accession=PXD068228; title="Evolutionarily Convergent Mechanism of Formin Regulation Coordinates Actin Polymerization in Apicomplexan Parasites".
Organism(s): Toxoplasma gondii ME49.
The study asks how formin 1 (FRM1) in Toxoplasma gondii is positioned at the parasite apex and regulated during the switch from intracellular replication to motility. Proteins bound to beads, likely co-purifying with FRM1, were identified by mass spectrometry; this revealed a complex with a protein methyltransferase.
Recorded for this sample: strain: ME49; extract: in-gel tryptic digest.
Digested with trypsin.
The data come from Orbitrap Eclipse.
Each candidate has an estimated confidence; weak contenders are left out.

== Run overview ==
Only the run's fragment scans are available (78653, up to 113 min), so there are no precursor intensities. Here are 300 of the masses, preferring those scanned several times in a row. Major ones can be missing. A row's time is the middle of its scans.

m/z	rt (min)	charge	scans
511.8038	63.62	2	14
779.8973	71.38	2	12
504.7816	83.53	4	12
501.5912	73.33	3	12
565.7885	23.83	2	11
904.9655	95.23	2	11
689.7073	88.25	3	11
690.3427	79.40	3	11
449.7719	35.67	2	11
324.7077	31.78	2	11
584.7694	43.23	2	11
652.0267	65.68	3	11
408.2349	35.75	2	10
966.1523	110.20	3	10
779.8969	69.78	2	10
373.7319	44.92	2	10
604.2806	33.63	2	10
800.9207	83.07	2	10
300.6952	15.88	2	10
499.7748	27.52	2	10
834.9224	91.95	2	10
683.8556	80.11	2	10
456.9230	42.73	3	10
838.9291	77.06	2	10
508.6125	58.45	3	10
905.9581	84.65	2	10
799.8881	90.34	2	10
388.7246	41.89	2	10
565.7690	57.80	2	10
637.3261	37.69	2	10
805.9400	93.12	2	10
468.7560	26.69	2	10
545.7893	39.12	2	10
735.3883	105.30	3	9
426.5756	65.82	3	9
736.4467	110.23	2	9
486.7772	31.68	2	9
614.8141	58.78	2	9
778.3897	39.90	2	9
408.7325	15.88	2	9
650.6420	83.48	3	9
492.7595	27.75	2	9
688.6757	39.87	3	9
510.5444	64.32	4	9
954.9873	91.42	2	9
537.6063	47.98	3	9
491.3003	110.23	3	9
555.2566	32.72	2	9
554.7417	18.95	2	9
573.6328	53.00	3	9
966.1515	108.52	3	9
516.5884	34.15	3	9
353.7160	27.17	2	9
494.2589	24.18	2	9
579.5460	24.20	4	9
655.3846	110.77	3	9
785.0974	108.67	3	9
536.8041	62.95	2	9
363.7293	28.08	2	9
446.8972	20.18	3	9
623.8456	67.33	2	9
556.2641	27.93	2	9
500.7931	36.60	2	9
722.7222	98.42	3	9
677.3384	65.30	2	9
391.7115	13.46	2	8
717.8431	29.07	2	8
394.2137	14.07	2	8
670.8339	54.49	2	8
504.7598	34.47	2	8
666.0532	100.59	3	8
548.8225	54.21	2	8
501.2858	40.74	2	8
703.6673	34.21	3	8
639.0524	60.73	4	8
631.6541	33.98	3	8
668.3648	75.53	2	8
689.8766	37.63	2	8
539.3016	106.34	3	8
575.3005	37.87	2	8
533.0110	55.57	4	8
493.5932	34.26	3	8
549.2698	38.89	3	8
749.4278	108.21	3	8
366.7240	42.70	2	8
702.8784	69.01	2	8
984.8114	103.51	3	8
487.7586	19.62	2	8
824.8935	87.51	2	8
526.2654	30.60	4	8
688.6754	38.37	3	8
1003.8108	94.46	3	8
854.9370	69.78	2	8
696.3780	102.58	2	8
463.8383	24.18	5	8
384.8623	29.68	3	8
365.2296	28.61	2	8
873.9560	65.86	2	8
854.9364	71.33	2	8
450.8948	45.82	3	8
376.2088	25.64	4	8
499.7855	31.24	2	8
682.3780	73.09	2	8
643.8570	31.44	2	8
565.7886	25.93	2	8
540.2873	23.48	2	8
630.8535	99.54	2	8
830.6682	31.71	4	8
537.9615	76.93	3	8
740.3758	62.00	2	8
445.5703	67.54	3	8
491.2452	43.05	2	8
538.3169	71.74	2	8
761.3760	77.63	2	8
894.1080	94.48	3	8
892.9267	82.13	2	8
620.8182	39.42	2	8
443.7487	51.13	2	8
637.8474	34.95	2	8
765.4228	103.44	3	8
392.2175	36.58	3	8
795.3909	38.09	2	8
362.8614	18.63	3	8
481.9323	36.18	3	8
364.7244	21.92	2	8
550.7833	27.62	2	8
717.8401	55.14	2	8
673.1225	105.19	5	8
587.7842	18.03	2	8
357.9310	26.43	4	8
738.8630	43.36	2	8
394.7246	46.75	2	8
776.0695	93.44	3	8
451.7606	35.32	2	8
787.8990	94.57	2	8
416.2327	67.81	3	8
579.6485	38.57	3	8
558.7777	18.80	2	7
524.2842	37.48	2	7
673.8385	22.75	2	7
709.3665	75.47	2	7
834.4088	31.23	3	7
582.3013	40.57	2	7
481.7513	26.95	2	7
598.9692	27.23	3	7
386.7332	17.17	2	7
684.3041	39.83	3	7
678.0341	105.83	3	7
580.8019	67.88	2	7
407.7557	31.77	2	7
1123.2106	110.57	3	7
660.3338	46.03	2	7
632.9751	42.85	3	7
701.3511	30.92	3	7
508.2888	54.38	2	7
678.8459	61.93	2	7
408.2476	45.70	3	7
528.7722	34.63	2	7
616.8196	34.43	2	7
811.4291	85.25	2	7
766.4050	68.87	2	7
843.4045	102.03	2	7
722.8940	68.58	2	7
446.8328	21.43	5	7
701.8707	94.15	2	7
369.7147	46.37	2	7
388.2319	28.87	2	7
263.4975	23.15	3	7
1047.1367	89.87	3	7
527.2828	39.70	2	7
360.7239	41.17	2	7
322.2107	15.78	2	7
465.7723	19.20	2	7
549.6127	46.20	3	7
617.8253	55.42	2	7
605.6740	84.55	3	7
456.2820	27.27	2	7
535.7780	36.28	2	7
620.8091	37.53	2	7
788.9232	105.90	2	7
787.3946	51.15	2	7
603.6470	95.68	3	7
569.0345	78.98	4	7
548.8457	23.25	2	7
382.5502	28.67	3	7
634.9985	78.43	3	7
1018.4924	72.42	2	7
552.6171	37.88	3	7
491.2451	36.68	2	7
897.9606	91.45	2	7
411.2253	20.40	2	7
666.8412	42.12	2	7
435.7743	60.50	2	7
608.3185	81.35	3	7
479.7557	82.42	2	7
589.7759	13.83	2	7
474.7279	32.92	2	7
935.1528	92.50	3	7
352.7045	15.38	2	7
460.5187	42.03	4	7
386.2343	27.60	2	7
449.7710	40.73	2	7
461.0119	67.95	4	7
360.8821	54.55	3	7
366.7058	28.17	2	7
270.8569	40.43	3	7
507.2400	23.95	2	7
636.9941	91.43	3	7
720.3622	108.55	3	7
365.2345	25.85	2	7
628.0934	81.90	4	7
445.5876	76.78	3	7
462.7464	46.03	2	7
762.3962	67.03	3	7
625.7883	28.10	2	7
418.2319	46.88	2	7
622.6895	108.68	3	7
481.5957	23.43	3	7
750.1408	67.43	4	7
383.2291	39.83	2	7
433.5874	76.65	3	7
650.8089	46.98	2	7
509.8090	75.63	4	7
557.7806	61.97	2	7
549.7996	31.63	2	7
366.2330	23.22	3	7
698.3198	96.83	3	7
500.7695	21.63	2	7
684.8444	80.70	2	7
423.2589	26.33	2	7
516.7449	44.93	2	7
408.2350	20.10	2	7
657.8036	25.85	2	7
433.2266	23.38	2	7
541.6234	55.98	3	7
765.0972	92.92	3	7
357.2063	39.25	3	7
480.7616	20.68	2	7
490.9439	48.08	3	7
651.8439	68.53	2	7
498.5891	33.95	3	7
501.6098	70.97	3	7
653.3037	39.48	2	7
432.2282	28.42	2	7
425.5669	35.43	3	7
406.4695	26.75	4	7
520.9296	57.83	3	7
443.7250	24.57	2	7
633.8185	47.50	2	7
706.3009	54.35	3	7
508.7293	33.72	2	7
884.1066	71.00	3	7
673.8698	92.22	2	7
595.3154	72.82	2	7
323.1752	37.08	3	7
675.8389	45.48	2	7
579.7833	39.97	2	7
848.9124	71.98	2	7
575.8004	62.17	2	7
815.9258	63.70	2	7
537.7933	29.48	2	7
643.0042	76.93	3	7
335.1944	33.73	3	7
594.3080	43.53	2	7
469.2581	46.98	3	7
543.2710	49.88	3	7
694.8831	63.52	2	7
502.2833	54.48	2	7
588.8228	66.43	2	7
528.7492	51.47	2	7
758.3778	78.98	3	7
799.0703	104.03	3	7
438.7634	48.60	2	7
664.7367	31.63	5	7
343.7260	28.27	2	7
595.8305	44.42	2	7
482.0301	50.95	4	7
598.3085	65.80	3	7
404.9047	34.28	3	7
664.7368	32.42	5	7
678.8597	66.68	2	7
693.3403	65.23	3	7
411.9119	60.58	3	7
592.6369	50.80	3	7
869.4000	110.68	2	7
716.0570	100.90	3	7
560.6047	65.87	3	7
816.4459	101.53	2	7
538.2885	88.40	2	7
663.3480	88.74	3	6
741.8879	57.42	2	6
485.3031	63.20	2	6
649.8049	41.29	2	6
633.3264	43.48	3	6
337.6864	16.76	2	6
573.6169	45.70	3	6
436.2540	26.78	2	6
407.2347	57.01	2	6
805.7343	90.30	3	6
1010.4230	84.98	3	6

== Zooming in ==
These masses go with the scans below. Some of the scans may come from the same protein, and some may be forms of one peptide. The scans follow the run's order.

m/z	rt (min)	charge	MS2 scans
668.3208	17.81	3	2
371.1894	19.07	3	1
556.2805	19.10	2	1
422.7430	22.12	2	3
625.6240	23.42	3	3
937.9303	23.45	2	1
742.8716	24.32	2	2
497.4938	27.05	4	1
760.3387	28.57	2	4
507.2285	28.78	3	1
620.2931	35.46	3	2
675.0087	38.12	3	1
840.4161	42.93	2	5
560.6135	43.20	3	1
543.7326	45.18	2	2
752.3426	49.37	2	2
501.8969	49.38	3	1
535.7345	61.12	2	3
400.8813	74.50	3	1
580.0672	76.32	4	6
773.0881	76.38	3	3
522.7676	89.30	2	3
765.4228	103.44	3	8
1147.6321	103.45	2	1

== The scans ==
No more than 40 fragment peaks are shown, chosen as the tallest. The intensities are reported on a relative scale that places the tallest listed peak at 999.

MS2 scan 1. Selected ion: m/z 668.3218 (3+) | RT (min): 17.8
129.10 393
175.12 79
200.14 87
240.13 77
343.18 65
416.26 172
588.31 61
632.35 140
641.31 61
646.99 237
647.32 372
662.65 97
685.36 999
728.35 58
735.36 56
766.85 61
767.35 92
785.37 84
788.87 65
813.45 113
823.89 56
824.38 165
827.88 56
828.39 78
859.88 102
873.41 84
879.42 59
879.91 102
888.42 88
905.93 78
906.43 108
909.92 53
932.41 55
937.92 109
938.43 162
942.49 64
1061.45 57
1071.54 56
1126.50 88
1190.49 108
Likeliest peptide: KGVADAGEGM[+15.9949]EEKPGDIQR
Confidence: firm
From: Uncharacterized protein (TGME49_217680, S8EUV4)
Peak annotations: y1 = 175.12, y3 = 416.26, y5 = 588.31, y6 = 685.36, y6^2 = 343.18, y7 = 813.45, y8 = 942.49, y9 = 1071.54, y14^2 = 766.85, y16^2 = 859.88, y18^2 = 937.92, b8 = 728.35, b9 = 785.37, b10 = 932.41, b11 = 1061.45, b12 = 1190.49, y16-CH4SO^2 = 827.88, y18-CH4SO^2 = 905.93, b12-CH4SO = 1126.50, precursor-CH4SO^3 = 646.99, precursor-NH3^3 = 662.65, precursor-CH4SO^3 isotope = 647.32, y14^2 isotope = 767.35, y16-CH4SO^2 isotope = 828.39, y18-CH4SO^2 isotope = 906.43, y18^2 isotope = 938.43

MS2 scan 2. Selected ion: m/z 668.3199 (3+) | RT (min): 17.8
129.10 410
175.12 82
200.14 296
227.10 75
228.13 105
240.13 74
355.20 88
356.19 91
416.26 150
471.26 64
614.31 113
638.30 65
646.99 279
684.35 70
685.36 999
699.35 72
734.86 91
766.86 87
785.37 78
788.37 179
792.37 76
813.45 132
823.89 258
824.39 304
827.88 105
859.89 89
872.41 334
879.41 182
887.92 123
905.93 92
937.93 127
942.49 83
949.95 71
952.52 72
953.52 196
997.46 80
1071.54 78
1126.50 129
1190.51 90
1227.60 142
Same precursor as scan 1 and at about the same time. The peaks in common include that scan's y3, y6, y7, y8, y9, y14^2, y16^2 and y18^2.
Likeliest peptide: KGVADAGEGM[+15.9949]EEKPGDIQR
Confidence: firm
From: Uncharacterized protein (TGME49_217680, S8EUV4)
Peak annotations: y1 = 175.12, y3 = 416.26, y6 = 685.36, y7 = 813.45, y8 = 942.49, y9 = 1071.54, y11^2 = 638.30, y14^2 = 766.86, y16^2 = 859.89, y18^2 = 937.93, b5 = 471.26, b9 = 785.37, b12 = 1190.51, y14-CH4SO^2 = 734.86, b11-CH4SO = 997.46, b12-CH4SO = 1126.50, b18-H2O^2 = 905.93, precursor-CH4SO^3 = 646.99, GVA internal = 228.13, EKP internal = 355.20

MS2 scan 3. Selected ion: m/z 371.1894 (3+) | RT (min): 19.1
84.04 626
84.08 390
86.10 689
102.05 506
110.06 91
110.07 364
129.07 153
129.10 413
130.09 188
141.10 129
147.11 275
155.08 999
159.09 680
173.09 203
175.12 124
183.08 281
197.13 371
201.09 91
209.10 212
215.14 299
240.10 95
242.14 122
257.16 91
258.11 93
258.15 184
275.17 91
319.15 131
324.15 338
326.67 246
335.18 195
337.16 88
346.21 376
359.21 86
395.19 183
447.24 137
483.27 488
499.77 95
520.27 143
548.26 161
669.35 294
Likeliest peptide: EAEIWHAQK
Confidence: firm
From: Uncharacterized protein (TGME49_217680, S8EUV4)
Peak annotations: y1 = 147.11, y2 = 275.17, y3 = 346.21, y4 = 483.27, y4^2 = 242.14, y5 = 669.35, y5^2 = 335.18, b2 = 201.09, y1-H2O = 129.10, y1-NH3 = 130.09, y2-H2O = 257.16, y2-NH3 = 258.15, y5-NH3^2 = 326.67, y7-H2O^2 = 447.24, b2-H2O = 183.08, a1 = 102.05, a2 = 173.09, HA internal = 209.10, WH internal = 324.15, HAQ internal = 337.16, WHA internal = 395.19, Imm-E-H2O = 84.04, Imm-K-NH3 = 84.08, Imm-L/I = 86.10, Imm-H = 110.07, Imm-W = 159.09

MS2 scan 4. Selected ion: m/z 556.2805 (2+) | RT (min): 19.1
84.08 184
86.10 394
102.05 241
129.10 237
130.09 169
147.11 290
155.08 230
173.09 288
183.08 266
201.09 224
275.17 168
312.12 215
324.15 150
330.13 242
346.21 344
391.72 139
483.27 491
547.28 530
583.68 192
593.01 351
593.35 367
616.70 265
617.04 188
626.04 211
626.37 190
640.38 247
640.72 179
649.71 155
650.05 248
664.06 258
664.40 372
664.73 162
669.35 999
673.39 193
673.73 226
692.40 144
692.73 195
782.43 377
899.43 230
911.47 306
The same neutral mass as scan 3, in a different charge state and at about the same time. Recurring here: that scan's b2, y1, y2, y3, y4 and y5.
Likeliest peptide: EAEIWHAQK
Confidence: firm
From: Uncharacterized protein (TGME49_217680, S8EUV4)
Peak annotations: y1 = 147.11, y2 = 275.17, y3 = 346.21, y4 = 483.27, y5 = 669.35, y6 = 782.43, y6^2 = 391.72, y7 = 911.47, b2 = 201.09, b3 = 330.13, y1-H2O = 129.10, y1-NH3 = 130.09, b2-H2O = 183.08, b3-H2O = 312.12, a1 = 102.05, a2 = 173.09, precursor-H2O^2 = 547.28, WH internal = 324.15, Imm-K-NH3 = 84.08, Imm-L/I = 86.10

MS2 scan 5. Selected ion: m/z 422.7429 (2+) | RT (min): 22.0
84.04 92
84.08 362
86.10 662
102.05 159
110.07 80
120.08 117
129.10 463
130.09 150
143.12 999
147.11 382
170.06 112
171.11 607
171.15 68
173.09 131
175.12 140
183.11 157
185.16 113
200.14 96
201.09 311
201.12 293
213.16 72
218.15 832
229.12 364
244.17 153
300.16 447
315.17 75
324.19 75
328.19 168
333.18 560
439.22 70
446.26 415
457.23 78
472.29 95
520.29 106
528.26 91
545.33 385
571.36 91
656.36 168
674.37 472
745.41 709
Likeliest peptide: VAEVLDAK
Confidence: firm
From: Uncharacterized protein (TGME49_217680, S8EUV4)
Peak annotations: y1 = 147.11, y2 = 218.15, y3 = 333.18, y4 = 446.26, y5 = 545.33, y6 = 674.37, y7 = 745.41, b2 = 171.11, b3 = 300.16, y1-H2O = 129.10, y1-NH3 = 130.09, y2-H2O = 200.14, y2-NH3 = 201.12, y3-H2O = 315.17, y6-H2O = 656.36, a2 = 143.12, AE-CO internal = 173.09, VL-CO internal = 185.16, AE internal = 201.09, VL internal = 213.16, EV internal = 229.12, VLD internal = 328.19, EVLD internal = 457.23, Imm-E-H2O = 84.04, Imm-K-NH3 = 84.08, Imm-L/I = 86.10, Imm-E = 102.05

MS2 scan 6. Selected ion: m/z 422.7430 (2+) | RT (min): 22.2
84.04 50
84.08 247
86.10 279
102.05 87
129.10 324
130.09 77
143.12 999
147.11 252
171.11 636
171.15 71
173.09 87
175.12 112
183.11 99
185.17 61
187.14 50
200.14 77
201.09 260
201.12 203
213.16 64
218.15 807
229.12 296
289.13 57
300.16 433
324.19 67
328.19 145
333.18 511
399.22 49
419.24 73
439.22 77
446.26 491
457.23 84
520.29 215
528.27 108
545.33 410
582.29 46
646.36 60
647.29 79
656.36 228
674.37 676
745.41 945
Same precursor as scan 5 and at about the same time. Recurring here: that scan's b3, y1, y2, y3, y4, y5, y6 and y7.
Likeliest peptide: VAEVLDAK
Confidence: firm
From: Uncharacterized protein (TGME49_217680, S8EUV4)
Peak annotations: y1 = 147.11, y2 = 218.15, y3 = 333.18, y4 = 446.26, y5 = 545.33, y6 = 674.37, y7 = 745.41, b2 = 171.11, b3 = 300.16, b4 = 399.22, y1-H2O = 129.10, y1-NH3 = 130.09, y2-H2O = 200.14, y2-NH3 = 201.12, y6-H2O = 656.36, a2 = 143.12, AE-CO internal = 173.09, VL-CO internal = 185.17, AE internal = 201.09, VL internal = 213.16, EV internal = 229.12, VLD internal = 328.19, EVLD internal = 457.23, Imm-E-H2O = 84.04, Imm-K-NH3 = 84.08, Imm-L/I = 86.10, Imm-E = 102.05

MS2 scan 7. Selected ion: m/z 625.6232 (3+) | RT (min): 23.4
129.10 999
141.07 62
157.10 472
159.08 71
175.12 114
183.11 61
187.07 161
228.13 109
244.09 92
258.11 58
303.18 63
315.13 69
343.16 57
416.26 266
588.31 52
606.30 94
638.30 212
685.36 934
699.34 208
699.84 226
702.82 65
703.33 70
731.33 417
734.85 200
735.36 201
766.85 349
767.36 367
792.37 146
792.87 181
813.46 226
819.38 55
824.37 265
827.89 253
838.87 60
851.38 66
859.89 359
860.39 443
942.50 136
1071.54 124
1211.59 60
Compared with scan 2, this peptide measures about 128.09 Da lighter. Shared peaks include that scan's y3, y6, y7, y8, y9, y11^2, y14^2 and y16^2. Shifted by that mass: scan 2's b5 to 343.16 (b4 here).
Likeliest peptide: GVADAGEGM[+15.9949]EEKPGDIQR
Confidence: firm
From: Uncharacterized protein (TGME49_217680, S8EUV4)
Peak annotations: y1 = 175.12, y2 = 303.18, y3 = 416.26, y5 = 588.31, y6 = 685.36, y7 = 813.46, y8 = 942.50, y9 = 1071.54, y11^2 = 638.30, y12^2 = 702.82, y13^2 = 731.33, y14^2 = 766.85, y15^2 = 824.37, y16^2 = 859.89, b2 = 157.10, b3 = 228.13, b4 = 343.16, y11-CH4SO^2 = 606.30, y13-CH4SO^2 = 699.34, y14-CH4SO^2 = 734.85, y15-CH4SO^2 = 792.37, y16-CH4SO^2 = 827.89, a2 = 129.10, AD-CO internal = 159.08, AD internal = 187.07, DAG internal = 244.09, ADA internal = 258.11, ADAG internal = 315.13, y13-CH4SO^2 isotope = 699.84, y12^2 isotope = 703.33, y14-CH4SO^2 isotope = 735.36, y14^2 isotope = 767.36, y15-CH4SO^2 isotope = 792.87, y16^2 isotope = 860.39

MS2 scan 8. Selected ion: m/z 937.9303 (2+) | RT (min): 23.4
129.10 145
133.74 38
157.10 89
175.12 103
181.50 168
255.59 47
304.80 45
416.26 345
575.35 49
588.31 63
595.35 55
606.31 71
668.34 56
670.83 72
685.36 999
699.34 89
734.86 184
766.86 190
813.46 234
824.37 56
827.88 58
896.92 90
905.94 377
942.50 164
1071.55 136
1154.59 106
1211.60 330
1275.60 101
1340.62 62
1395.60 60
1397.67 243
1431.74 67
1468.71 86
The same neutral mass as scan 7, at another charge and at about the same time. The peaks in common include scan 7's y3, y5, y6, y7, y8, y9, y14^2 and y15^2.
Likeliest peptide: GVADAGEGM[+15.9949]EEKPGDIQR
Confidence: firm
From: Uncharacterized protein (TGME49_217680, S8EUV4)
Peak annotations: y1 = 175.12, y3 = 416.26, y5 = 588.31, y6 = 685.36, y7 = 813.46, y8 = 942.50, y9 = 1071.55, y11 = 1275.60, y14^2 = 766.86, y15^2 = 824.37, b2 = 157.10, y6-NH3 = 668.34, y10-CH4SO = 1154.59, y11-CH4SO = 1211.60, y13-CH4SO = 1397.67, y14-CH4SO = 1468.71, y14-CH4SO^2 = 734.86, b15-CH4SO = 1395.60, a2 = 129.10, precursor-CH4SO^2 = 905.94

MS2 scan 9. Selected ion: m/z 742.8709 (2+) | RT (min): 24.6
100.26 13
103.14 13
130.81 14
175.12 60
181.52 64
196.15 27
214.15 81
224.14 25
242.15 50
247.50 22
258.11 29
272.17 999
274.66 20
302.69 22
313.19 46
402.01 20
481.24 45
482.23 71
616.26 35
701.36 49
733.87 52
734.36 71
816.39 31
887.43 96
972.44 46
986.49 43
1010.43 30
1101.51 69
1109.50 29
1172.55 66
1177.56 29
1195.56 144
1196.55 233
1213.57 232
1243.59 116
Likeliest peptide: QLAADVADGEKDPR
Confidence: firm
From: Uncharacterized protein (TGME49_217680, S8EUV4)
Peak annotations: y1 = 175.12, y2 = 272.17, y6 = 701.36, y7 = 816.39, y8 = 887.43, y9 = 986.49, y10 = 1101.51, y11 = 1172.55, y12 = 1243.59, b2 = 242.15, b3 = 313.19, b12 = 1213.57, b2-H2O = 224.14, b5-H2O = 481.24, b5-NH3 = 482.23, b12-H2O = 1195.56, b12-NH3 = 1196.55, a2 = 214.15, precursor-H2O^2 = 733.87, precursor-NH3^2 = 734.36, AAD internal = 258.11

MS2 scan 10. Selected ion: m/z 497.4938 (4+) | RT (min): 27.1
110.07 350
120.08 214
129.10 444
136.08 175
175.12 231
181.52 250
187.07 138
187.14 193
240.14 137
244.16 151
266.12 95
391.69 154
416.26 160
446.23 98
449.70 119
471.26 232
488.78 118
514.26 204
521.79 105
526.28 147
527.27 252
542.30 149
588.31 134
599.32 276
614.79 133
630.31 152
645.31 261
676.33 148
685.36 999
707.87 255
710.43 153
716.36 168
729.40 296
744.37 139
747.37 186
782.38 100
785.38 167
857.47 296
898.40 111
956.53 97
Compared with scan 2, this peptide measures about 15.99 Da lighter. The peaks in common include that scan's b5, b9, y1, y3 and y6. Moved by the same mass, divided by the ion's charge: that scan's y11^2 to 630.31.
Likeliest peptide: KGVADAGEGMEEKPGDIQR
Confidence: firm
From: Uncharacterized protein (TGME49_217680, S8EUV4)
Peak annotations: y1 = 175.12, y3 = 416.26, y5 = 588.31, y6 = 685.36, y11^2 = 630.31, b5 = 471.26, b6 = 542.30, b7 = 599.32, b9 = 785.38, y4-NH3 = 514.26, y9-H2O^2 = 527.27, b10-H2O = 898.40

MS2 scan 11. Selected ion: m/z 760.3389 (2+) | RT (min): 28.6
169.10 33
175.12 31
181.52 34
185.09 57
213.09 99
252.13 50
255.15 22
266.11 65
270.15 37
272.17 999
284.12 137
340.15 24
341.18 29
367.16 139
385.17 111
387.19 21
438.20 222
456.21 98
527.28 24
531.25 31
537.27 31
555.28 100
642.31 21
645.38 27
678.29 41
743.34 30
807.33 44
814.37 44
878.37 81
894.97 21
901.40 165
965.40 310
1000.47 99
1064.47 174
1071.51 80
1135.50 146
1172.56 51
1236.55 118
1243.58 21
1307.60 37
Likeliest peptide: DPATAVSAEM[+15.9949]GSDPR
Confidence: firm
From: Uncharacterized protein (TGME49_217680, S8EUV4)
Peak annotations: y1 = 175.12, y2 = 272.17, y5 = 531.25, y6 = 678.29, y7 = 807.33, y8 = 878.37, y9 = 965.40, y10 = 1064.47, y11 = 1135.50, y12 = 1236.55, y13 = 1307.60, b2 = 213.09, b3 = 284.12, b4 = 385.17, b5 = 456.21, b6 = 555.28, b7 = 642.31, y2-NH3 = 255.15, y7-CH4SO = 743.34, y8-CH4SO = 814.37, y9-CH4SO = 901.40, y10-CH4SO = 1000.47, y11-CH4SO = 1071.51, y12-CH4SO = 1172.56, y13-CH4SO = 1243.58, b3-H2O = 266.11, b4-H2O = 367.16, b5-H2O = 438.20, b6-H2O = 537.27, a2 = 185.09, a6 = 527.28, PA internal = 169.10, PAT-H2O internal = 252.13, PAT internal = 270.15, PATA internal = 341.18, VSAE internal = 387.19

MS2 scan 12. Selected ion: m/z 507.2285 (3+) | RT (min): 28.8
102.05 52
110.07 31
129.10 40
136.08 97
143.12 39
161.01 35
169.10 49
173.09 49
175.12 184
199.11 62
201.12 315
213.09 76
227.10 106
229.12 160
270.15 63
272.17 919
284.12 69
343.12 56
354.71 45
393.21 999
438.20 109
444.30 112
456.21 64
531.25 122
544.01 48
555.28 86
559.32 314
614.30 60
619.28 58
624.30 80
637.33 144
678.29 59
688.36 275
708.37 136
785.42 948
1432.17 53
Same neutral mass as scan 11, at another charge and at about the same time. Shared peaks include scan 11's b2, b3, b5, b6, y1, y2, y5 and y6.
Likeliest peptide: DPATAVSAEM[+15.9949]GSDPR
Confidence: firm
From: Uncharacterized protein (TGME49_217680, S8EUV4)
Peak annotations: y1 = 175.12, y2 = 272.17, y5 = 531.25, y6 = 678.29, b2 = 213.09, b3 = 284.12, b5 = 456.21, b6 = 555.28, b5-H2O = 438.20, b7-H2O = 624.30, PAT internal = 270.15, Imm-E = 102.05

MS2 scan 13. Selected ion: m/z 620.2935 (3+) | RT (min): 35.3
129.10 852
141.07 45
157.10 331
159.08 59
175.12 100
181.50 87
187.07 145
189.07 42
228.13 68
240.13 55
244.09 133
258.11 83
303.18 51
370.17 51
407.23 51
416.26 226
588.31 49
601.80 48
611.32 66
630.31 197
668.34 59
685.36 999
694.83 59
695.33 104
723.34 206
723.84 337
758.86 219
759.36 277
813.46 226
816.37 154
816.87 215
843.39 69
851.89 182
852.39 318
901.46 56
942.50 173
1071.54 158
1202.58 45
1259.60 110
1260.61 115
Against scan 8, this peptide measures about 15.99 Da lighter. The peaks in common include scan 8's b2, y1, y3, y5, y6, y7, y8 and y9. Moved by the same mass, divided by the ion's charge: that scan's y11 to 1259.60, y14^2 to 758.86, y15^2 to 816.37.
Likeliest peptide: GVADAGEGMEEKPGDIQR
Confidence: firm
From: Uncharacterized protein (TGME49_217680, S8EUV4)
Peak annotations: y1 = 175.12, y2 = 303.18, y3 = 416.26, y5 = 588.31, y6 = 685.36, y7 = 813.46, y7^2 = 407.23, y8 = 942.50, y9 = 1071.54, y10 = 1202.58, y10^2 = 601.80, y11 = 1259.60, y11^2 = 630.31, y12^2 = 694.83, y13^2 = 723.34, y14^2 = 758.86, y15^2 = 816.37, y16^2 = 851.89, b2 = 157.10, b3 = 228.13, y6-NH3 = 668.34, a2 = 129.10, AD-CO internal = 159.08, AD internal = 187.07, GM internal = 189.07, DAG internal = 244.09, ADA internal = 258.11, y13^2 isotope = 723.84, y14^2 isotope = 759.36, y15^2 isotope = 816.87, y16^2 isotope = 852.39, y11 isotope = 1260.61

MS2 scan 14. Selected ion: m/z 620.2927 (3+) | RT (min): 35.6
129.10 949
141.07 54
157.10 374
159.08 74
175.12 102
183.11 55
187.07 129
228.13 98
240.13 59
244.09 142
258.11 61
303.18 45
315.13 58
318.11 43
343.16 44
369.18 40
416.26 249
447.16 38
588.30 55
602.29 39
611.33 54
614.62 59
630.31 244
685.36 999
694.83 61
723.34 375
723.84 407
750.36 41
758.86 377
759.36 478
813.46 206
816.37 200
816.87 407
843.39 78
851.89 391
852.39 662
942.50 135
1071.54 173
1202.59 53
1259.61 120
The same precursor as scan 13 and at about the same time. Shared peaks include that scan's y10, y11, y11^2, y12^2, y13^2, y14^2, y15^2 and y16^2.
Likeliest peptide: GVADAGEGMEEKPGDIQR
Confidence: firm
From: Uncharacterized protein (TGME49_217680, S8EUV4)
Peak annotations: y1 = 175.12, y2 = 303.18, y3 = 416.26, y5 = 588.30, y6 = 685.36, y7 = 813.46, y8 = 942.50, y9 = 1071.54, y10 = 1202.59, y11 = 1259.61, y11^2 = 630.31, y12^2 = 694.83, y13^2 = 723.34, y14^2 = 758.86, y15^2 = 816.37, y16^2 = 851.89, b2 = 157.10, b3 = 228.13, b4 = 343.16, a2 = 129.10, precursor-NH3^3 = 614.62, AD-CO internal = 159.08, AD internal = 187.07, DAG internal = 244.09, ADA internal = 258.11, ADAG internal = 315.13, EGM internal = 318.11, EGME internal = 447.16, y13^2 isotope = 723.84, y14^2 isotope = 759.36, y16^2 isotope = 852.39

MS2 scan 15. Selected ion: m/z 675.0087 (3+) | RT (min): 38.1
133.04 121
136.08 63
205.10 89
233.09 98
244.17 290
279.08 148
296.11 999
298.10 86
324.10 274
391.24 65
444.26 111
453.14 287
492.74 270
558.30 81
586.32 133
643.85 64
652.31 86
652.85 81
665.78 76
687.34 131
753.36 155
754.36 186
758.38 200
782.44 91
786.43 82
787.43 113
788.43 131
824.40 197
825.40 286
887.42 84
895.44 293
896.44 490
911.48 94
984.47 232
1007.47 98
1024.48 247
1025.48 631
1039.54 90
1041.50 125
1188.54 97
Likeliest peptide: GSAKLEPVEAGPEAENPATR
Confidence: firm
From: Uncharacterized protein (TGME49_217680, S8EUV4)
Peak annotations: y4 = 444.26, y5 = 558.30, y6 = 687.34, y7 = 758.38, y8 = 887.42, y9 = 984.47, y9^2 = 492.74, y10 = 1041.50, b6 = 586.32, b8 = 782.44, b9 = 911.48, b11 = 1039.54, y10-NH3 = 1024.48
Apparently also in the isolation window: C[+57.0215]YEAATC[+57.0215]TFPK [z=2] - y2 = 244.17, b2 = 324.10, y3 = 391.24, b3 = 453.14, y5 = 652.31, y6 = 753.36, y7 = 824.40, y8 = 895.44

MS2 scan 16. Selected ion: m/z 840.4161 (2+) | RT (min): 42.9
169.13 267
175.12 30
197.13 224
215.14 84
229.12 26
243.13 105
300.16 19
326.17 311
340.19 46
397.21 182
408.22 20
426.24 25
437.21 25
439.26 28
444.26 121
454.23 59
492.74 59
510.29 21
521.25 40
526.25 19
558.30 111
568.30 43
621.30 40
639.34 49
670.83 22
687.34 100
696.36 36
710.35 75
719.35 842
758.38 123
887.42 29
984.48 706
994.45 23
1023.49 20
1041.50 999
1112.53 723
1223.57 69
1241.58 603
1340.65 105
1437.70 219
Relative to scan 15, this peptide measures about 343.19 Da lighter. Shared peaks include that scan's y4, y5, y6, y7, y8, y9, y9^2 and y10. Moved by the same mass: that scan's b6 to 243.13 (b2 here), b8 to 439.26 (b4 here), b9 to 568.30 (b5 here), b11 to 696.36 (b7 here).
Likeliest peptide: LEPVEAGPEAENPATR
Confidence: firm
From: Uncharacterized protein (TGME49_217680, S8EUV4)
Peak annotations: y1 = 175.12, y4 = 444.26, y5 = 558.30, y6 = 687.34, y7 = 758.38, y8 = 887.42, y9 = 984.48, y9^2 = 492.74, y10 = 1041.50, y10^2 = 521.25, y11 = 1112.53, y12 = 1241.58, y12^2 = 621.30, y13 = 1340.65, y13^2 = 670.83, y14 = 1437.70, y14^2 = 719.35, b2 = 243.13, b3 = 340.19, b4 = 439.26, b5 = 568.30, b6 = 639.34, b7 = 696.36, y10-H2O = 1023.49, y12-H2O = 1223.57, y14-H2O^2 = 710.35, a2 = 215.14, PV-CO internal = 169.13, PV internal = 197.13, VE internal = 229.12, VEA internal = 300.16, EPV internal = 326.17, PVEA internal = 397.21, PVEAG internal = 454.23

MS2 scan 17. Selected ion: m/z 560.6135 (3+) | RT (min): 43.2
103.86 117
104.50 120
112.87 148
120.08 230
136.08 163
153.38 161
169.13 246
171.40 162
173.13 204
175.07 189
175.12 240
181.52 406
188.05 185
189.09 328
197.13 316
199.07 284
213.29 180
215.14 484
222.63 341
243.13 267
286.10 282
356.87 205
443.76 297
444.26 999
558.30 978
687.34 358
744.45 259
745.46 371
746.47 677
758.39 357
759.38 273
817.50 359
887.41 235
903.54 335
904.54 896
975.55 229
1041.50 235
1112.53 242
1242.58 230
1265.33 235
The same neutral mass as scan 16, at another charge and at about the same time. Recurring here: that scan's y1, y4, y5, y6, y7, y8, y10 and y11.
Likeliest peptide: LEPVEAGPEAENPATR
Confidence: firm
From: Uncharacterized protein (TGME49_217680, S8EUV4)
Peak annotations: y1 = 175.12, y4 = 444.26, y4^2 = 222.63, y5 = 558.30, y6 = 687.34, y7 = 758.39, y8 = 887.41, y10 = 1041.50, y11 = 1112.53, b2 = 243.13, a2 = 215.14

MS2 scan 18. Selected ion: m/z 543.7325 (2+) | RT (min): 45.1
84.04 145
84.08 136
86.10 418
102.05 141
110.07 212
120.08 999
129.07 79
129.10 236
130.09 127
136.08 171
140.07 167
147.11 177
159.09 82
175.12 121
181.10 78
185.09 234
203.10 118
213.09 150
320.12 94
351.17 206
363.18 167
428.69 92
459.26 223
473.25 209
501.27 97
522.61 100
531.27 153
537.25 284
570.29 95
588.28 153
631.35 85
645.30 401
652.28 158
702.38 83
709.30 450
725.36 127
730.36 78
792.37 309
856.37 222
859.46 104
Likeliest peptide: ETFGDWGM[+15.9949]K
Confidence: firm
From: Uncharacterized protein (TGME49_217680, S8EUV4)
Peak annotations: y1 = 147.11, y3 = 351.17, y4 = 537.25, y5 = 652.28, y6 = 709.30, y7 = 856.37, y7^2 = 428.69, y1-H2O = 129.10, y1-NH3 = 130.09, y4-CH4SO = 473.25, y6-CH4SO = 645.30, y7-CH4SO = 792.37, b2-H2O = 213.09, a1 = 102.05, a2 = 203.10, FGD internal = 320.12, Imm-E-H2O = 84.04, Imm-K-NH3 = 84.08, Imm-F = 120.08, Imm-W = 159.09

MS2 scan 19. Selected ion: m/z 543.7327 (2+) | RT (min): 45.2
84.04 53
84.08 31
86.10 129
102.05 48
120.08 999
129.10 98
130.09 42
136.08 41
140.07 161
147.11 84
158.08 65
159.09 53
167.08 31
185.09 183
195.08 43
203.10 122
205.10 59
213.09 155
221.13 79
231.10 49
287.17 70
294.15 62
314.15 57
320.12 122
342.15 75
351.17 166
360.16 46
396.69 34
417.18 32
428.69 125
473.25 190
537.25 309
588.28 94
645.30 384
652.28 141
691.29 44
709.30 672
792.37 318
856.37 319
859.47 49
The same precursor as scan 18 and at about the same time. The peaks in common include that scan's y1, y3, y4, y5, y6, y7 and y7^2.
Likeliest peptide: ETFGDWGM[+15.9949]K
Confidence: firm
From: Uncharacterized protein (TGME49_217680, S8EUV4)
Peak annotations: y1 = 147.11, y2 = 294.15, y3 = 351.17, y4 = 537.25, y5 = 652.28, y6 = 709.30, y7 = 856.37, y7^2 = 428.69, b2 = 231.10, y1-H2O = 129.10, y1-NH3 = 130.09, y3-CH4SO = 287.17, y4-CH4SO = 473.25, y5-CH4SO = 588.28, y6-CH4SO = 645.30, y6-H2O = 691.29, y7-CH4SO = 792.37, y7-CH4SO^2 = 396.69, b2-H2O = 213.09, b3-H2O = 360.16, b4-H2O = 417.18, a1 = 102.05, a2 = 203.10, FG internal = 205.10, FGD internal = 320.12, Imm-E-H2O = 84.04, Imm-K-NH3 = 84.08, Imm-F = 120.08, Imm-W = 159.09

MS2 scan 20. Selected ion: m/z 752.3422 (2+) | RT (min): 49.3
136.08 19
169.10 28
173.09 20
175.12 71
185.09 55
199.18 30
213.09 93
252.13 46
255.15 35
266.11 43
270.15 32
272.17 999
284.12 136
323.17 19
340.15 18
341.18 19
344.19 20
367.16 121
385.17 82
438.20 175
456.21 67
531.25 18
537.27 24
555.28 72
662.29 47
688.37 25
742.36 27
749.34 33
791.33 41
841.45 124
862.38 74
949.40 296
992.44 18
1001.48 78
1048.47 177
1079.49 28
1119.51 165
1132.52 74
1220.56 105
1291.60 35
Compared with scan 11, the neutral mass is about 15.99 Da lighter. Recurring here: that scan's b2, b3, b4, b5, b6, y1, y2 and y5. Shifted by that mass: that scan's y6 to 662.29, y7 to 791.33, y8 to 862.38, y9 to 949.40, y10 to 1048.47.
Likeliest peptide: DPATAVSAEMGSDPR
Confidence: firm
From: Uncharacterized protein (TGME49_217680, S8EUV4)
Peak annotations: y1 = 175.12, y2 = 272.17, y5 = 531.25, y6 = 662.29, y7 = 791.33, y8 = 862.38, y9 = 949.40, y10 = 1048.47, y11 = 1119.51, y12 = 1220.56, y13 = 1291.60, b2 = 213.09, b3 = 284.12, b4 = 385.17, b5 = 456.21, b6 = 555.28, y2-NH3 = 255.15, b3-H2O = 266.11, b4-H2O = 367.16, b5-H2O = 438.20, b6-H2O = 537.27, a2 = 185.09, PA internal = 169.10, AT internal = 173.09, PAT-H2O internal = 252.13, PAT internal = 270.15, PATA internal = 341.18

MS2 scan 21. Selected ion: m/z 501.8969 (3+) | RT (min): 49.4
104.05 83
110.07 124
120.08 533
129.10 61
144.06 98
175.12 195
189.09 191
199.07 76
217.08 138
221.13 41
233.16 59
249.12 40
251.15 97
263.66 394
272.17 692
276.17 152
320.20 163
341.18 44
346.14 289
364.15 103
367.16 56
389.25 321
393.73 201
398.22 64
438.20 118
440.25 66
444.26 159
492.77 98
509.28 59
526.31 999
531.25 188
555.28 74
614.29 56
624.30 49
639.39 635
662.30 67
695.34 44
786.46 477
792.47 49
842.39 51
Same neutral mass as scan 20, at another charge and at about the same time. Recurring here: that scan's b6, y1, y2, y5 and y6.
Likeliest peptide: DPATAVSAEMGSDPR
Confidence: good
From: Uncharacterized protein (TGME49_217680, S8EUV4)
Peak annotations: y1 = 175.12, y2 = 272.17, y5 = 531.25, y6 = 662.30, b6 = 555.28, b9 = 842.39, b4-H2O = 367.16, b5-H2O = 438.20, b7-H2O = 624.30, b8-H2O = 695.34, PATA internal = 341.18, PATAV internal = 440.25, Imm-M = 104.05
Apparently also in the isolation window: DTFLHLTR [z=2] - b2 = 217.08, y2 = 276.17, b3 = 364.15, y3 = 389.25, y4 = 526.31, b5 = 614.29, y5 = 639.39, y6 = 786.46

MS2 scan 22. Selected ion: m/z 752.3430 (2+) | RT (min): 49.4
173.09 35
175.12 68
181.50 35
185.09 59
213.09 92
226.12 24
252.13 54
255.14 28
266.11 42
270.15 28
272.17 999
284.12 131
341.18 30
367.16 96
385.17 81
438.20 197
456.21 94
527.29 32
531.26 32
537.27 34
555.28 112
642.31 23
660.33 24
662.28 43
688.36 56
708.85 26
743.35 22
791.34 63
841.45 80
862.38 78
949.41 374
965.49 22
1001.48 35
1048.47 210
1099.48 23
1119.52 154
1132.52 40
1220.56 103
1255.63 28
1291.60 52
Same precursor as scan 20 and at about the same time. Shared peaks include that scan's y6, y7, y8, y9, y10, y11, y12 and y13.
Likeliest peptide: DPATAVSAEMGSDPR
Confidence: firm
From: Uncharacterized protein (TGME49_217680, S8EUV4)
Peak annotations: y1 = 175.12, y2 = 272.17, y5 = 531.26, y6 = 662.28, y7 = 791.34, y8 = 862.38, y9 = 949.41, y10 = 1048.47, y11 = 1119.52, y12 = 1220.56, y13 = 1291.60, b2 = 213.09, b3 = 284.12, b4 = 385.17, b5 = 456.21, b6 = 555.28, b7 = 642.31, y2-NH3 = 255.14, b3-H2O = 266.11, b4-H2O = 367.16, b5-H2O = 438.20, b6-H2O = 537.27, b12-H2O = 1099.48, a2 = 185.09, a6 = 527.29, AT internal = 173.09, PAT-H2O internal = 252.13, PAT internal = 270.15, PATA internal = 341.18

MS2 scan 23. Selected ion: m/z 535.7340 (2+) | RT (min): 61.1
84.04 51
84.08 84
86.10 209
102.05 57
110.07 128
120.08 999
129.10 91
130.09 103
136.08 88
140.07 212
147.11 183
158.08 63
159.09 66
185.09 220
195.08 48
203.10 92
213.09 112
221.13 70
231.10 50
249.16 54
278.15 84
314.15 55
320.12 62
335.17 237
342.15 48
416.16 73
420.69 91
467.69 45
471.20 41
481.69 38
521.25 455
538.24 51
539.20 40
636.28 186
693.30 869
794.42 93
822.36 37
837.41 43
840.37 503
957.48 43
Against scan 18, the neutral mass is about 16.00 Da lighter. Shared peaks include scan 18's y1. Shifted by that mass: scan 18's y3 to 335.17, y4 to 521.25, y5 to 636.28, y6 to 693.30, y7 to 840.37.
Likeliest peptide: ETFGDWGMK
Confidence: firm
From: Uncharacterized protein (TGME49_217680, S8EUV4)
Peak annotations: y1 = 147.11, y2 = 278.15, y3 = 335.17, y4 = 521.25, y5 = 636.28, y6 = 693.30, y7 = 840.37, y7^2 = 420.69, b2 = 231.10, y1-H2O = 129.10, y1-NH3 = 130.09, y7-H2O = 822.36, b2-H2O = 213.09, a1 = 102.05, a2 = 203.10, FGD internal = 320.12, GDWG internal = 416.16, Imm-E-H2O = 84.04, Imm-K-NH3 = 84.08, Imm-F = 120.08, Imm-W = 159.09

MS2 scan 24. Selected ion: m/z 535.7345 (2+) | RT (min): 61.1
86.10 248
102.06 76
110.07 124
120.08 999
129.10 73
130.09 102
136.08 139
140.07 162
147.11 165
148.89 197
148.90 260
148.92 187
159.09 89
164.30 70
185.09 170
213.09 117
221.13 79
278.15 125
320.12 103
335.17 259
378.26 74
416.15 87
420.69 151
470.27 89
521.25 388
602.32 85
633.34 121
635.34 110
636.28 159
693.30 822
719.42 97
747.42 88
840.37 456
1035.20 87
Same precursor as scan 23 and at about the same time. The peaks in common include scan 23's y1, y2, y3, y4, y5, y6, y7 and y7^2.
Likeliest peptide: ETFGDWGMK
Confidence: firm
From: Uncharacterized protein (TGME49_217680, S8EUV4)
Peak annotations: y1 = 147.11, y2 = 278.15, y3 = 335.17, y4 = 521.25, y5 = 636.28, y6 = 693.30, y7 = 840.37, y7^2 = 420.69, y1-H2O = 129.10, y1-NH3 = 130.09, b2-H2O = 213.09, a1 = 102.06, FGD internal = 320.12, GDWG internal = 416.15, Imm-F = 120.08, Imm-W = 159.09

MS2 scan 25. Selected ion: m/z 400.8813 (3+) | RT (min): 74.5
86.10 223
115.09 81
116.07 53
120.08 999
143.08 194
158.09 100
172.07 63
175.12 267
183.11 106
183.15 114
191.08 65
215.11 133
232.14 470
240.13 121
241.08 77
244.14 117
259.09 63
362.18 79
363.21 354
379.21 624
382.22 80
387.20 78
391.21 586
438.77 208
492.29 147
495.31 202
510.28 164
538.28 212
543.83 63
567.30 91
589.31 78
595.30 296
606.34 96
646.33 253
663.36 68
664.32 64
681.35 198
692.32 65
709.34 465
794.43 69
Likeliest peptide: RSFFGNLFGR
Confidence: firm
From: Uncharacterized protein (TGME49_217680, S8EUV4)
Peak annotations: y1 = 175.12, y2 = 232.14, y3 = 379.21, y4 = 492.29, y5 = 606.34, y6 = 663.36, b2 = 244.14, b3 = 391.21, b4 = 538.28, b5 = 595.30, b6 = 709.34, y1-NH3 = 158.09, y2-NH3 = 215.11, y3-NH3 = 362.18, y5-NH3 = 589.31, y6-NH3 = 646.33, b6-NH3 = 692.32, a3 = 363.21, a4 = 510.28, a5 = 567.30, a6 = 681.35, GN internal = 172.07, Imm-L/I = 86.10, Imm-F = 120.08

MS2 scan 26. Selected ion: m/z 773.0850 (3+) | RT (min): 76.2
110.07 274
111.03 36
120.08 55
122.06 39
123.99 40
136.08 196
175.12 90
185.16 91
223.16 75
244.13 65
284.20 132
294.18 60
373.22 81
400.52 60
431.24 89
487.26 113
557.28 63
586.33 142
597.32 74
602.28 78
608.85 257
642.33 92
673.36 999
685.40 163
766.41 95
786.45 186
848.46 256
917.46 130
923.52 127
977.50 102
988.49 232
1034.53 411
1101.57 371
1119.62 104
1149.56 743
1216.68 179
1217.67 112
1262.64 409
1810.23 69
Likeliest peptide: LVYEHFQALPPVHLPAATSAR
Confidence: good
From: Uncharacterized protein (TGME49_217680, S8EUV4)
Peak annotations: y1 = 175.12, y7 = 673.36, y8 = 786.45, y9 = 923.52, y11 = 1119.62, y12 = 1216.68, y12^2 = 608.85, b5 = 642.33, b7 = 917.46, b8 = 988.49, b9 = 1101.57, b13^2 = 766.41, b4-H2O = 487.26, a2 = 185.16, AAT internal = 244.13, PPV internal = 294.18, Imm-H = 110.07, Imm-F = 120.08, Imm-Y = 136.08

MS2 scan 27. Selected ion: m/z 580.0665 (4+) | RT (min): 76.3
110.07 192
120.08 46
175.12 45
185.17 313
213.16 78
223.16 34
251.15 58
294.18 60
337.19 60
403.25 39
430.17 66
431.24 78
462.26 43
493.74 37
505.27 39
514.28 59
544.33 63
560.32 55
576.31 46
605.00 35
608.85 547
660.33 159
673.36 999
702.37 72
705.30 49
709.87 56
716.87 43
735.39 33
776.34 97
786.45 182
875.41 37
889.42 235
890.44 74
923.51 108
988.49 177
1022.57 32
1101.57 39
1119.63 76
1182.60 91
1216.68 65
Same neutral mass as scan 26, in a different charge state and at about the same time. Shared peaks include scan 26's b9, y1, y7, y8, y9, y11, y12 and y12^2.
Likeliest peptide: LVYEHFQALPPVHLPAATSAR
Confidence: firm
From: Uncharacterized protein (TGME49_217680, S8EUV4)
Peak annotations: y1 = 175.12, y6 = 576.31, y7 = 673.36, y7^2 = 337.19, y8 = 786.45, y9 = 923.51, y9^2 = 462.26, y10 = 1022.57, y11 = 1119.63, y11^2 = 560.32, y12 = 1216.68, y12^2 = 608.85, y19^3 = 702.37, y20^3 = 735.39, b2 = 213.16, b8 = 988.49, b9 = 1101.57, b16^3 = 605.00, a2 = 185.17, HL-CO internal = 223.16, HL internal = 251.15, PPV internal = 294.18, YEH internal = 430.17, PPVH internal = 431.24, PPVHL internal = 544.33, Imm-H = 110.07, Imm-F = 120.08

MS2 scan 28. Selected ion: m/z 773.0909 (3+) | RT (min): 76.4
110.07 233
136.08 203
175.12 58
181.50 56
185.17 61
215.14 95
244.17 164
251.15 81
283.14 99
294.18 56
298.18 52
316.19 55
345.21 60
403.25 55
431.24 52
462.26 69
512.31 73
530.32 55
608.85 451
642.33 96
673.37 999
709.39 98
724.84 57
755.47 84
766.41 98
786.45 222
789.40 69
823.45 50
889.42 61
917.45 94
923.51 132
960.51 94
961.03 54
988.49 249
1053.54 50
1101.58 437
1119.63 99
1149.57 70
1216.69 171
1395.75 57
Same neutral mass as scan 27, at another charge and at about the same time. The peaks in common include that scan's y1, y7, y8, y9, y9^2, y11, y12 and y12^2.
Likeliest peptide: LVYEHFQALPPVHLPAATSAR
Confidence: firm
From: Uncharacterized protein (TGME49_217680, S8EUV4)
Peak annotations: y1 = 175.12, y7 = 673.37, y8 = 786.45, y9 = 923.51, y9^2 = 462.26, y11 = 1119.63, y12 = 1216.69, y12^2 = 608.85, b5 = 642.33, b6 = 789.40, b7 = 917.45, b8 = 988.49, b9 = 1101.58, b13^2 = 766.41, a2 = 185.17, HL internal = 251.15, PPV internal = 294.18, PPVH internal = 431.24, Imm-H = 110.07, Imm-Y = 136.08

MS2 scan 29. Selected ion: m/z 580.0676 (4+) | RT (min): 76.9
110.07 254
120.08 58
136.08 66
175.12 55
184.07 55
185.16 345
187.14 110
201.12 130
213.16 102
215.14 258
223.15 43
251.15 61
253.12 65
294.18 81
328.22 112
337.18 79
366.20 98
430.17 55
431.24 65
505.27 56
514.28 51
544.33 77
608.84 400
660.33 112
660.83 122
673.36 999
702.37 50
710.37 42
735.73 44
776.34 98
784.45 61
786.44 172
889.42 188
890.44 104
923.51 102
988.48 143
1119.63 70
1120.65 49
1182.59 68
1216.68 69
The same precursor as scan 27. Shared peaks include scan 27's y7, y7^2, y8, y9, y11, y12, y12^2 and y19^3.
Likeliest peptide: LVYEHFQALPPVHLPAATSAR
Confidence: good
From: Uncharacterized protein (TGME49_217680, S8EUV4)
Peak annotations: y1 = 175.12, y7 = 673.36, y7^2 = 337.18, y8 = 786.44, y9 = 923.51, y11 = 1119.63, y12 = 1216.68, y12^2 = 608.84, y19^3 = 702.37, b2 = 213.16, b4 = 505.27, b8 = 988.48, a2 = 185.16, HL-CO internal = 223.15, HL internal = 251.15, PPV internal = 294.18, YEH internal = 430.17, PPVH internal = 431.24, PPVHL internal = 544.33, Imm-H = 110.07, Imm-F = 120.08, Imm-Y = 136.08

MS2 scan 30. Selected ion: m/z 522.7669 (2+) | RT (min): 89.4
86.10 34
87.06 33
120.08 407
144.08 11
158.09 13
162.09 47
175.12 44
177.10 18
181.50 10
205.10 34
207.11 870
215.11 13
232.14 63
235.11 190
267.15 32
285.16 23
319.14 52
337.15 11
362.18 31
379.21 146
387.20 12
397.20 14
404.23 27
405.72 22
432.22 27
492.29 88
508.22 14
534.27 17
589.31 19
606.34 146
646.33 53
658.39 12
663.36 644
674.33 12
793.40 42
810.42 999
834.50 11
Against scan 25, this peptide measures about 156.10 Da lighter. The peaks in common include that scan's y1, y2, y3, y4, y5 and y6. Moved by the same mass: that scan's b3 to 235.11 (b2 here).
Likeliest peptide: SFFGNLFGR
Confidence: firm
From: Uncharacterized protein (TGME49_217680, S8EUV4)
Peak annotations: y1 = 175.12, y2 = 232.14, y3 = 379.21, y4 = 492.29, y5 = 606.34, y6 = 663.36, y7 = 810.42, y7^2 = 405.72, b2 = 235.11, y1-NH3 = 158.09, y2-NH3 = 215.11, y3-NH3 = 362.18, y5-NH3 = 589.31, y6-NH3 = 646.33, y7-NH3 = 793.40, y7-NH3^2 = 397.20, a2 = 207.11, FG-CO internal = 177.10, FG internal = 205.10, GNL internal = 285.16, FGN internal = 319.14, FGNL internal = 432.22, Imm-L/I = 86.10, Imm-N = 87.06, Imm-F = 120.08

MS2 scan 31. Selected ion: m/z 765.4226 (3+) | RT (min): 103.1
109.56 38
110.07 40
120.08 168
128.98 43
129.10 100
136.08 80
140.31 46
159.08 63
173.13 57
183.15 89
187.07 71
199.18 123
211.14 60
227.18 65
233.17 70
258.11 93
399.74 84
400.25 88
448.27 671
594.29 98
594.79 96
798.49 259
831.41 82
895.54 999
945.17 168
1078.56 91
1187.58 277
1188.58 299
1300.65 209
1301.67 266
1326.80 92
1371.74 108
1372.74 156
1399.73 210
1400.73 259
Likeliest peptide: DAAVDDRPLYALVPPLATLQR
Confidence: good
From: Uncharacterized protein (TGME49_217680, S8EUV4)
Peak annotations: y7 = 798.49, y7^2 = 399.74, y8 = 895.54, y8^2 = 448.27, b2 = 187.07, b3 = 258.11, b11 = 1187.58, b11^2 = 594.29, b12 = 1300.65, b13 = 1399.73, a2 = 159.08, a13 = 1371.74, PL-CO internal = 183.15, PL internal = 211.14, Imm-Y = 136.08, b11 isotope = 1188.58, a13 isotope = 1372.74, b13 isotope = 1400.73

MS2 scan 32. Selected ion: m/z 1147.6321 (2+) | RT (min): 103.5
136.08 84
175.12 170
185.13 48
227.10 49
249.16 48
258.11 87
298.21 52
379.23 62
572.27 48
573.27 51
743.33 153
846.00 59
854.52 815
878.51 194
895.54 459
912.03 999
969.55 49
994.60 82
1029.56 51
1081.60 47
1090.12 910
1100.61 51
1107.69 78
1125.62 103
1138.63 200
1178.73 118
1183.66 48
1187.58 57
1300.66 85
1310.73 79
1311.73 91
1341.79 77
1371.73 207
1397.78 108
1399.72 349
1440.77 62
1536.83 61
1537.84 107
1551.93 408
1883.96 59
The same neutral mass as scan 31, in a different charge state and at about the same time. Recurring here: scan 31's b3, b11, b12, b13 and y8.
Likeliest peptide: DAAVDDRPLYALVPPLATLQR
Confidence: firm
From: Uncharacterized protein (TGME49_217680, S8EUV4)
Peak annotations: y1 = 175.12, y8 = 895.54, y9 = 994.60, y10 = 1107.69, y11 = 1178.73, y12 = 1341.79, y14 = 1551.93, y15^2 = 854.52, y16^2 = 912.03, y17^2 = 969.55, y20^2 = 1090.12, b3 = 258.11, b7 = 743.33, b11 = 1187.58, b12 = 1300.66, b13 = 1399.72, y8-NH3 = 878.51, y15-NH3^2 = 846.00, y20-NH3^2 = 1081.60, a13 = 1371.73, precursor-H2O^2 = 1138.63, AL internal = 185.13, PPLA internal = 379.23, Imm-Y = 136.08

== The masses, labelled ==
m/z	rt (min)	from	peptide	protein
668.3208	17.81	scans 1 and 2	KGVADAGEGM[+15.9949]EEKPGDIQR	Uncharacterized protein (S8EUV4)
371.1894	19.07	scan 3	EAEIWHAQK	Uncharacterized protein (S8EUV4)
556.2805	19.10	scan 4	EAEIWHAQK	Uncharacterized protein (S8EUV4)
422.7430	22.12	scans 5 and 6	VAEVLDAK	Uncharacterized protein (S8EUV4)
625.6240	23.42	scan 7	GVADAGEGM[+15.9949]EEKPGDIQR	Uncharacterized protein (S8EUV4)
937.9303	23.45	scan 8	GVADAGEGM[+15.9949]EEKPGDIQR	Uncharacterized protein (S8EUV4)
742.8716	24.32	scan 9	QLAADVADGEKDPR	Uncharacterized protein (S8EUV4)
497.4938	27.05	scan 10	KGVADAGEGMEEKPGDIQR	Uncharacterized protein (S8EUV4)
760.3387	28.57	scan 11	DPATAVSAEM[+15.9949]GSDPR	Uncharacterized protein (S8EUV4)
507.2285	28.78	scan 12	DPATAVSAEM[+15.9949]GSDPR	Uncharacterized protein (S8EUV4)
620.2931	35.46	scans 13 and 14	GVADAGEGMEEKPGDIQR	Uncharacterized protein (S8EUV4)
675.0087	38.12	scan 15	GSAKLEPVEAGPEAENPATR	Uncharacterized protein (S8EUV4)
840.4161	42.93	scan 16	LEPVEAGPEAENPATR	Uncharacterized protein (S8EUV4)
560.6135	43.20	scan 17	LEPVEAGPEAENPATR	Uncharacterized protein (S8EUV4)
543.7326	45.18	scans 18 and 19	ETFGDWGM[+15.9949]K	Uncharacterized protein (S8EUV4)
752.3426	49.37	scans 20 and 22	DPATAVSAEMGSDPR	Uncharacterized protein (S8EUV4)
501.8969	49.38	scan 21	DPATAVSAEMGSDPR	Uncharacterized protein (S8EUV4)
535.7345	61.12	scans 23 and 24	ETFGDWGMK	Uncharacterized protein (S8EUV4)
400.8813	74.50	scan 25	RSFFGNLFGR	Uncharacterized protein (S8EUV4)
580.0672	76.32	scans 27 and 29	LVYEHFQALPPVHLPAATSAR	Uncharacterized protein (S8EUV4)
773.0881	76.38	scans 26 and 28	LVYEHFQALPPVHLPAATSAR	Uncharacterized protein (S8EUV4)
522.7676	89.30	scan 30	SFFGNLFGR	Uncharacterized protein (S8EUV4)
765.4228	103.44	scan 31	DAAVDDRPLYALVPPLATLQR	Uncharacterized protein (S8EUV4)
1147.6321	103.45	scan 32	DAAVDDRPLYALVPPLATLQR	Uncharacterized protein (S8EUV4)

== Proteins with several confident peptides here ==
- Scans 1, 2, 3, 4, 5, 6, 7, 8, 9, 10, 11, 12, 13, 14, 15, 16, 17, 18, 19, 20, 21, 22, 23, 24, 25, 26, 27, 28, 29, 30, 31 and 32: 13 peptides of Uncharacterized protein (TGME49_217680, S8EUV4). These scans cover residues 762-780, 802-811, 829-837, 848-856, 887-943 and 952-993 of its 2234 residues.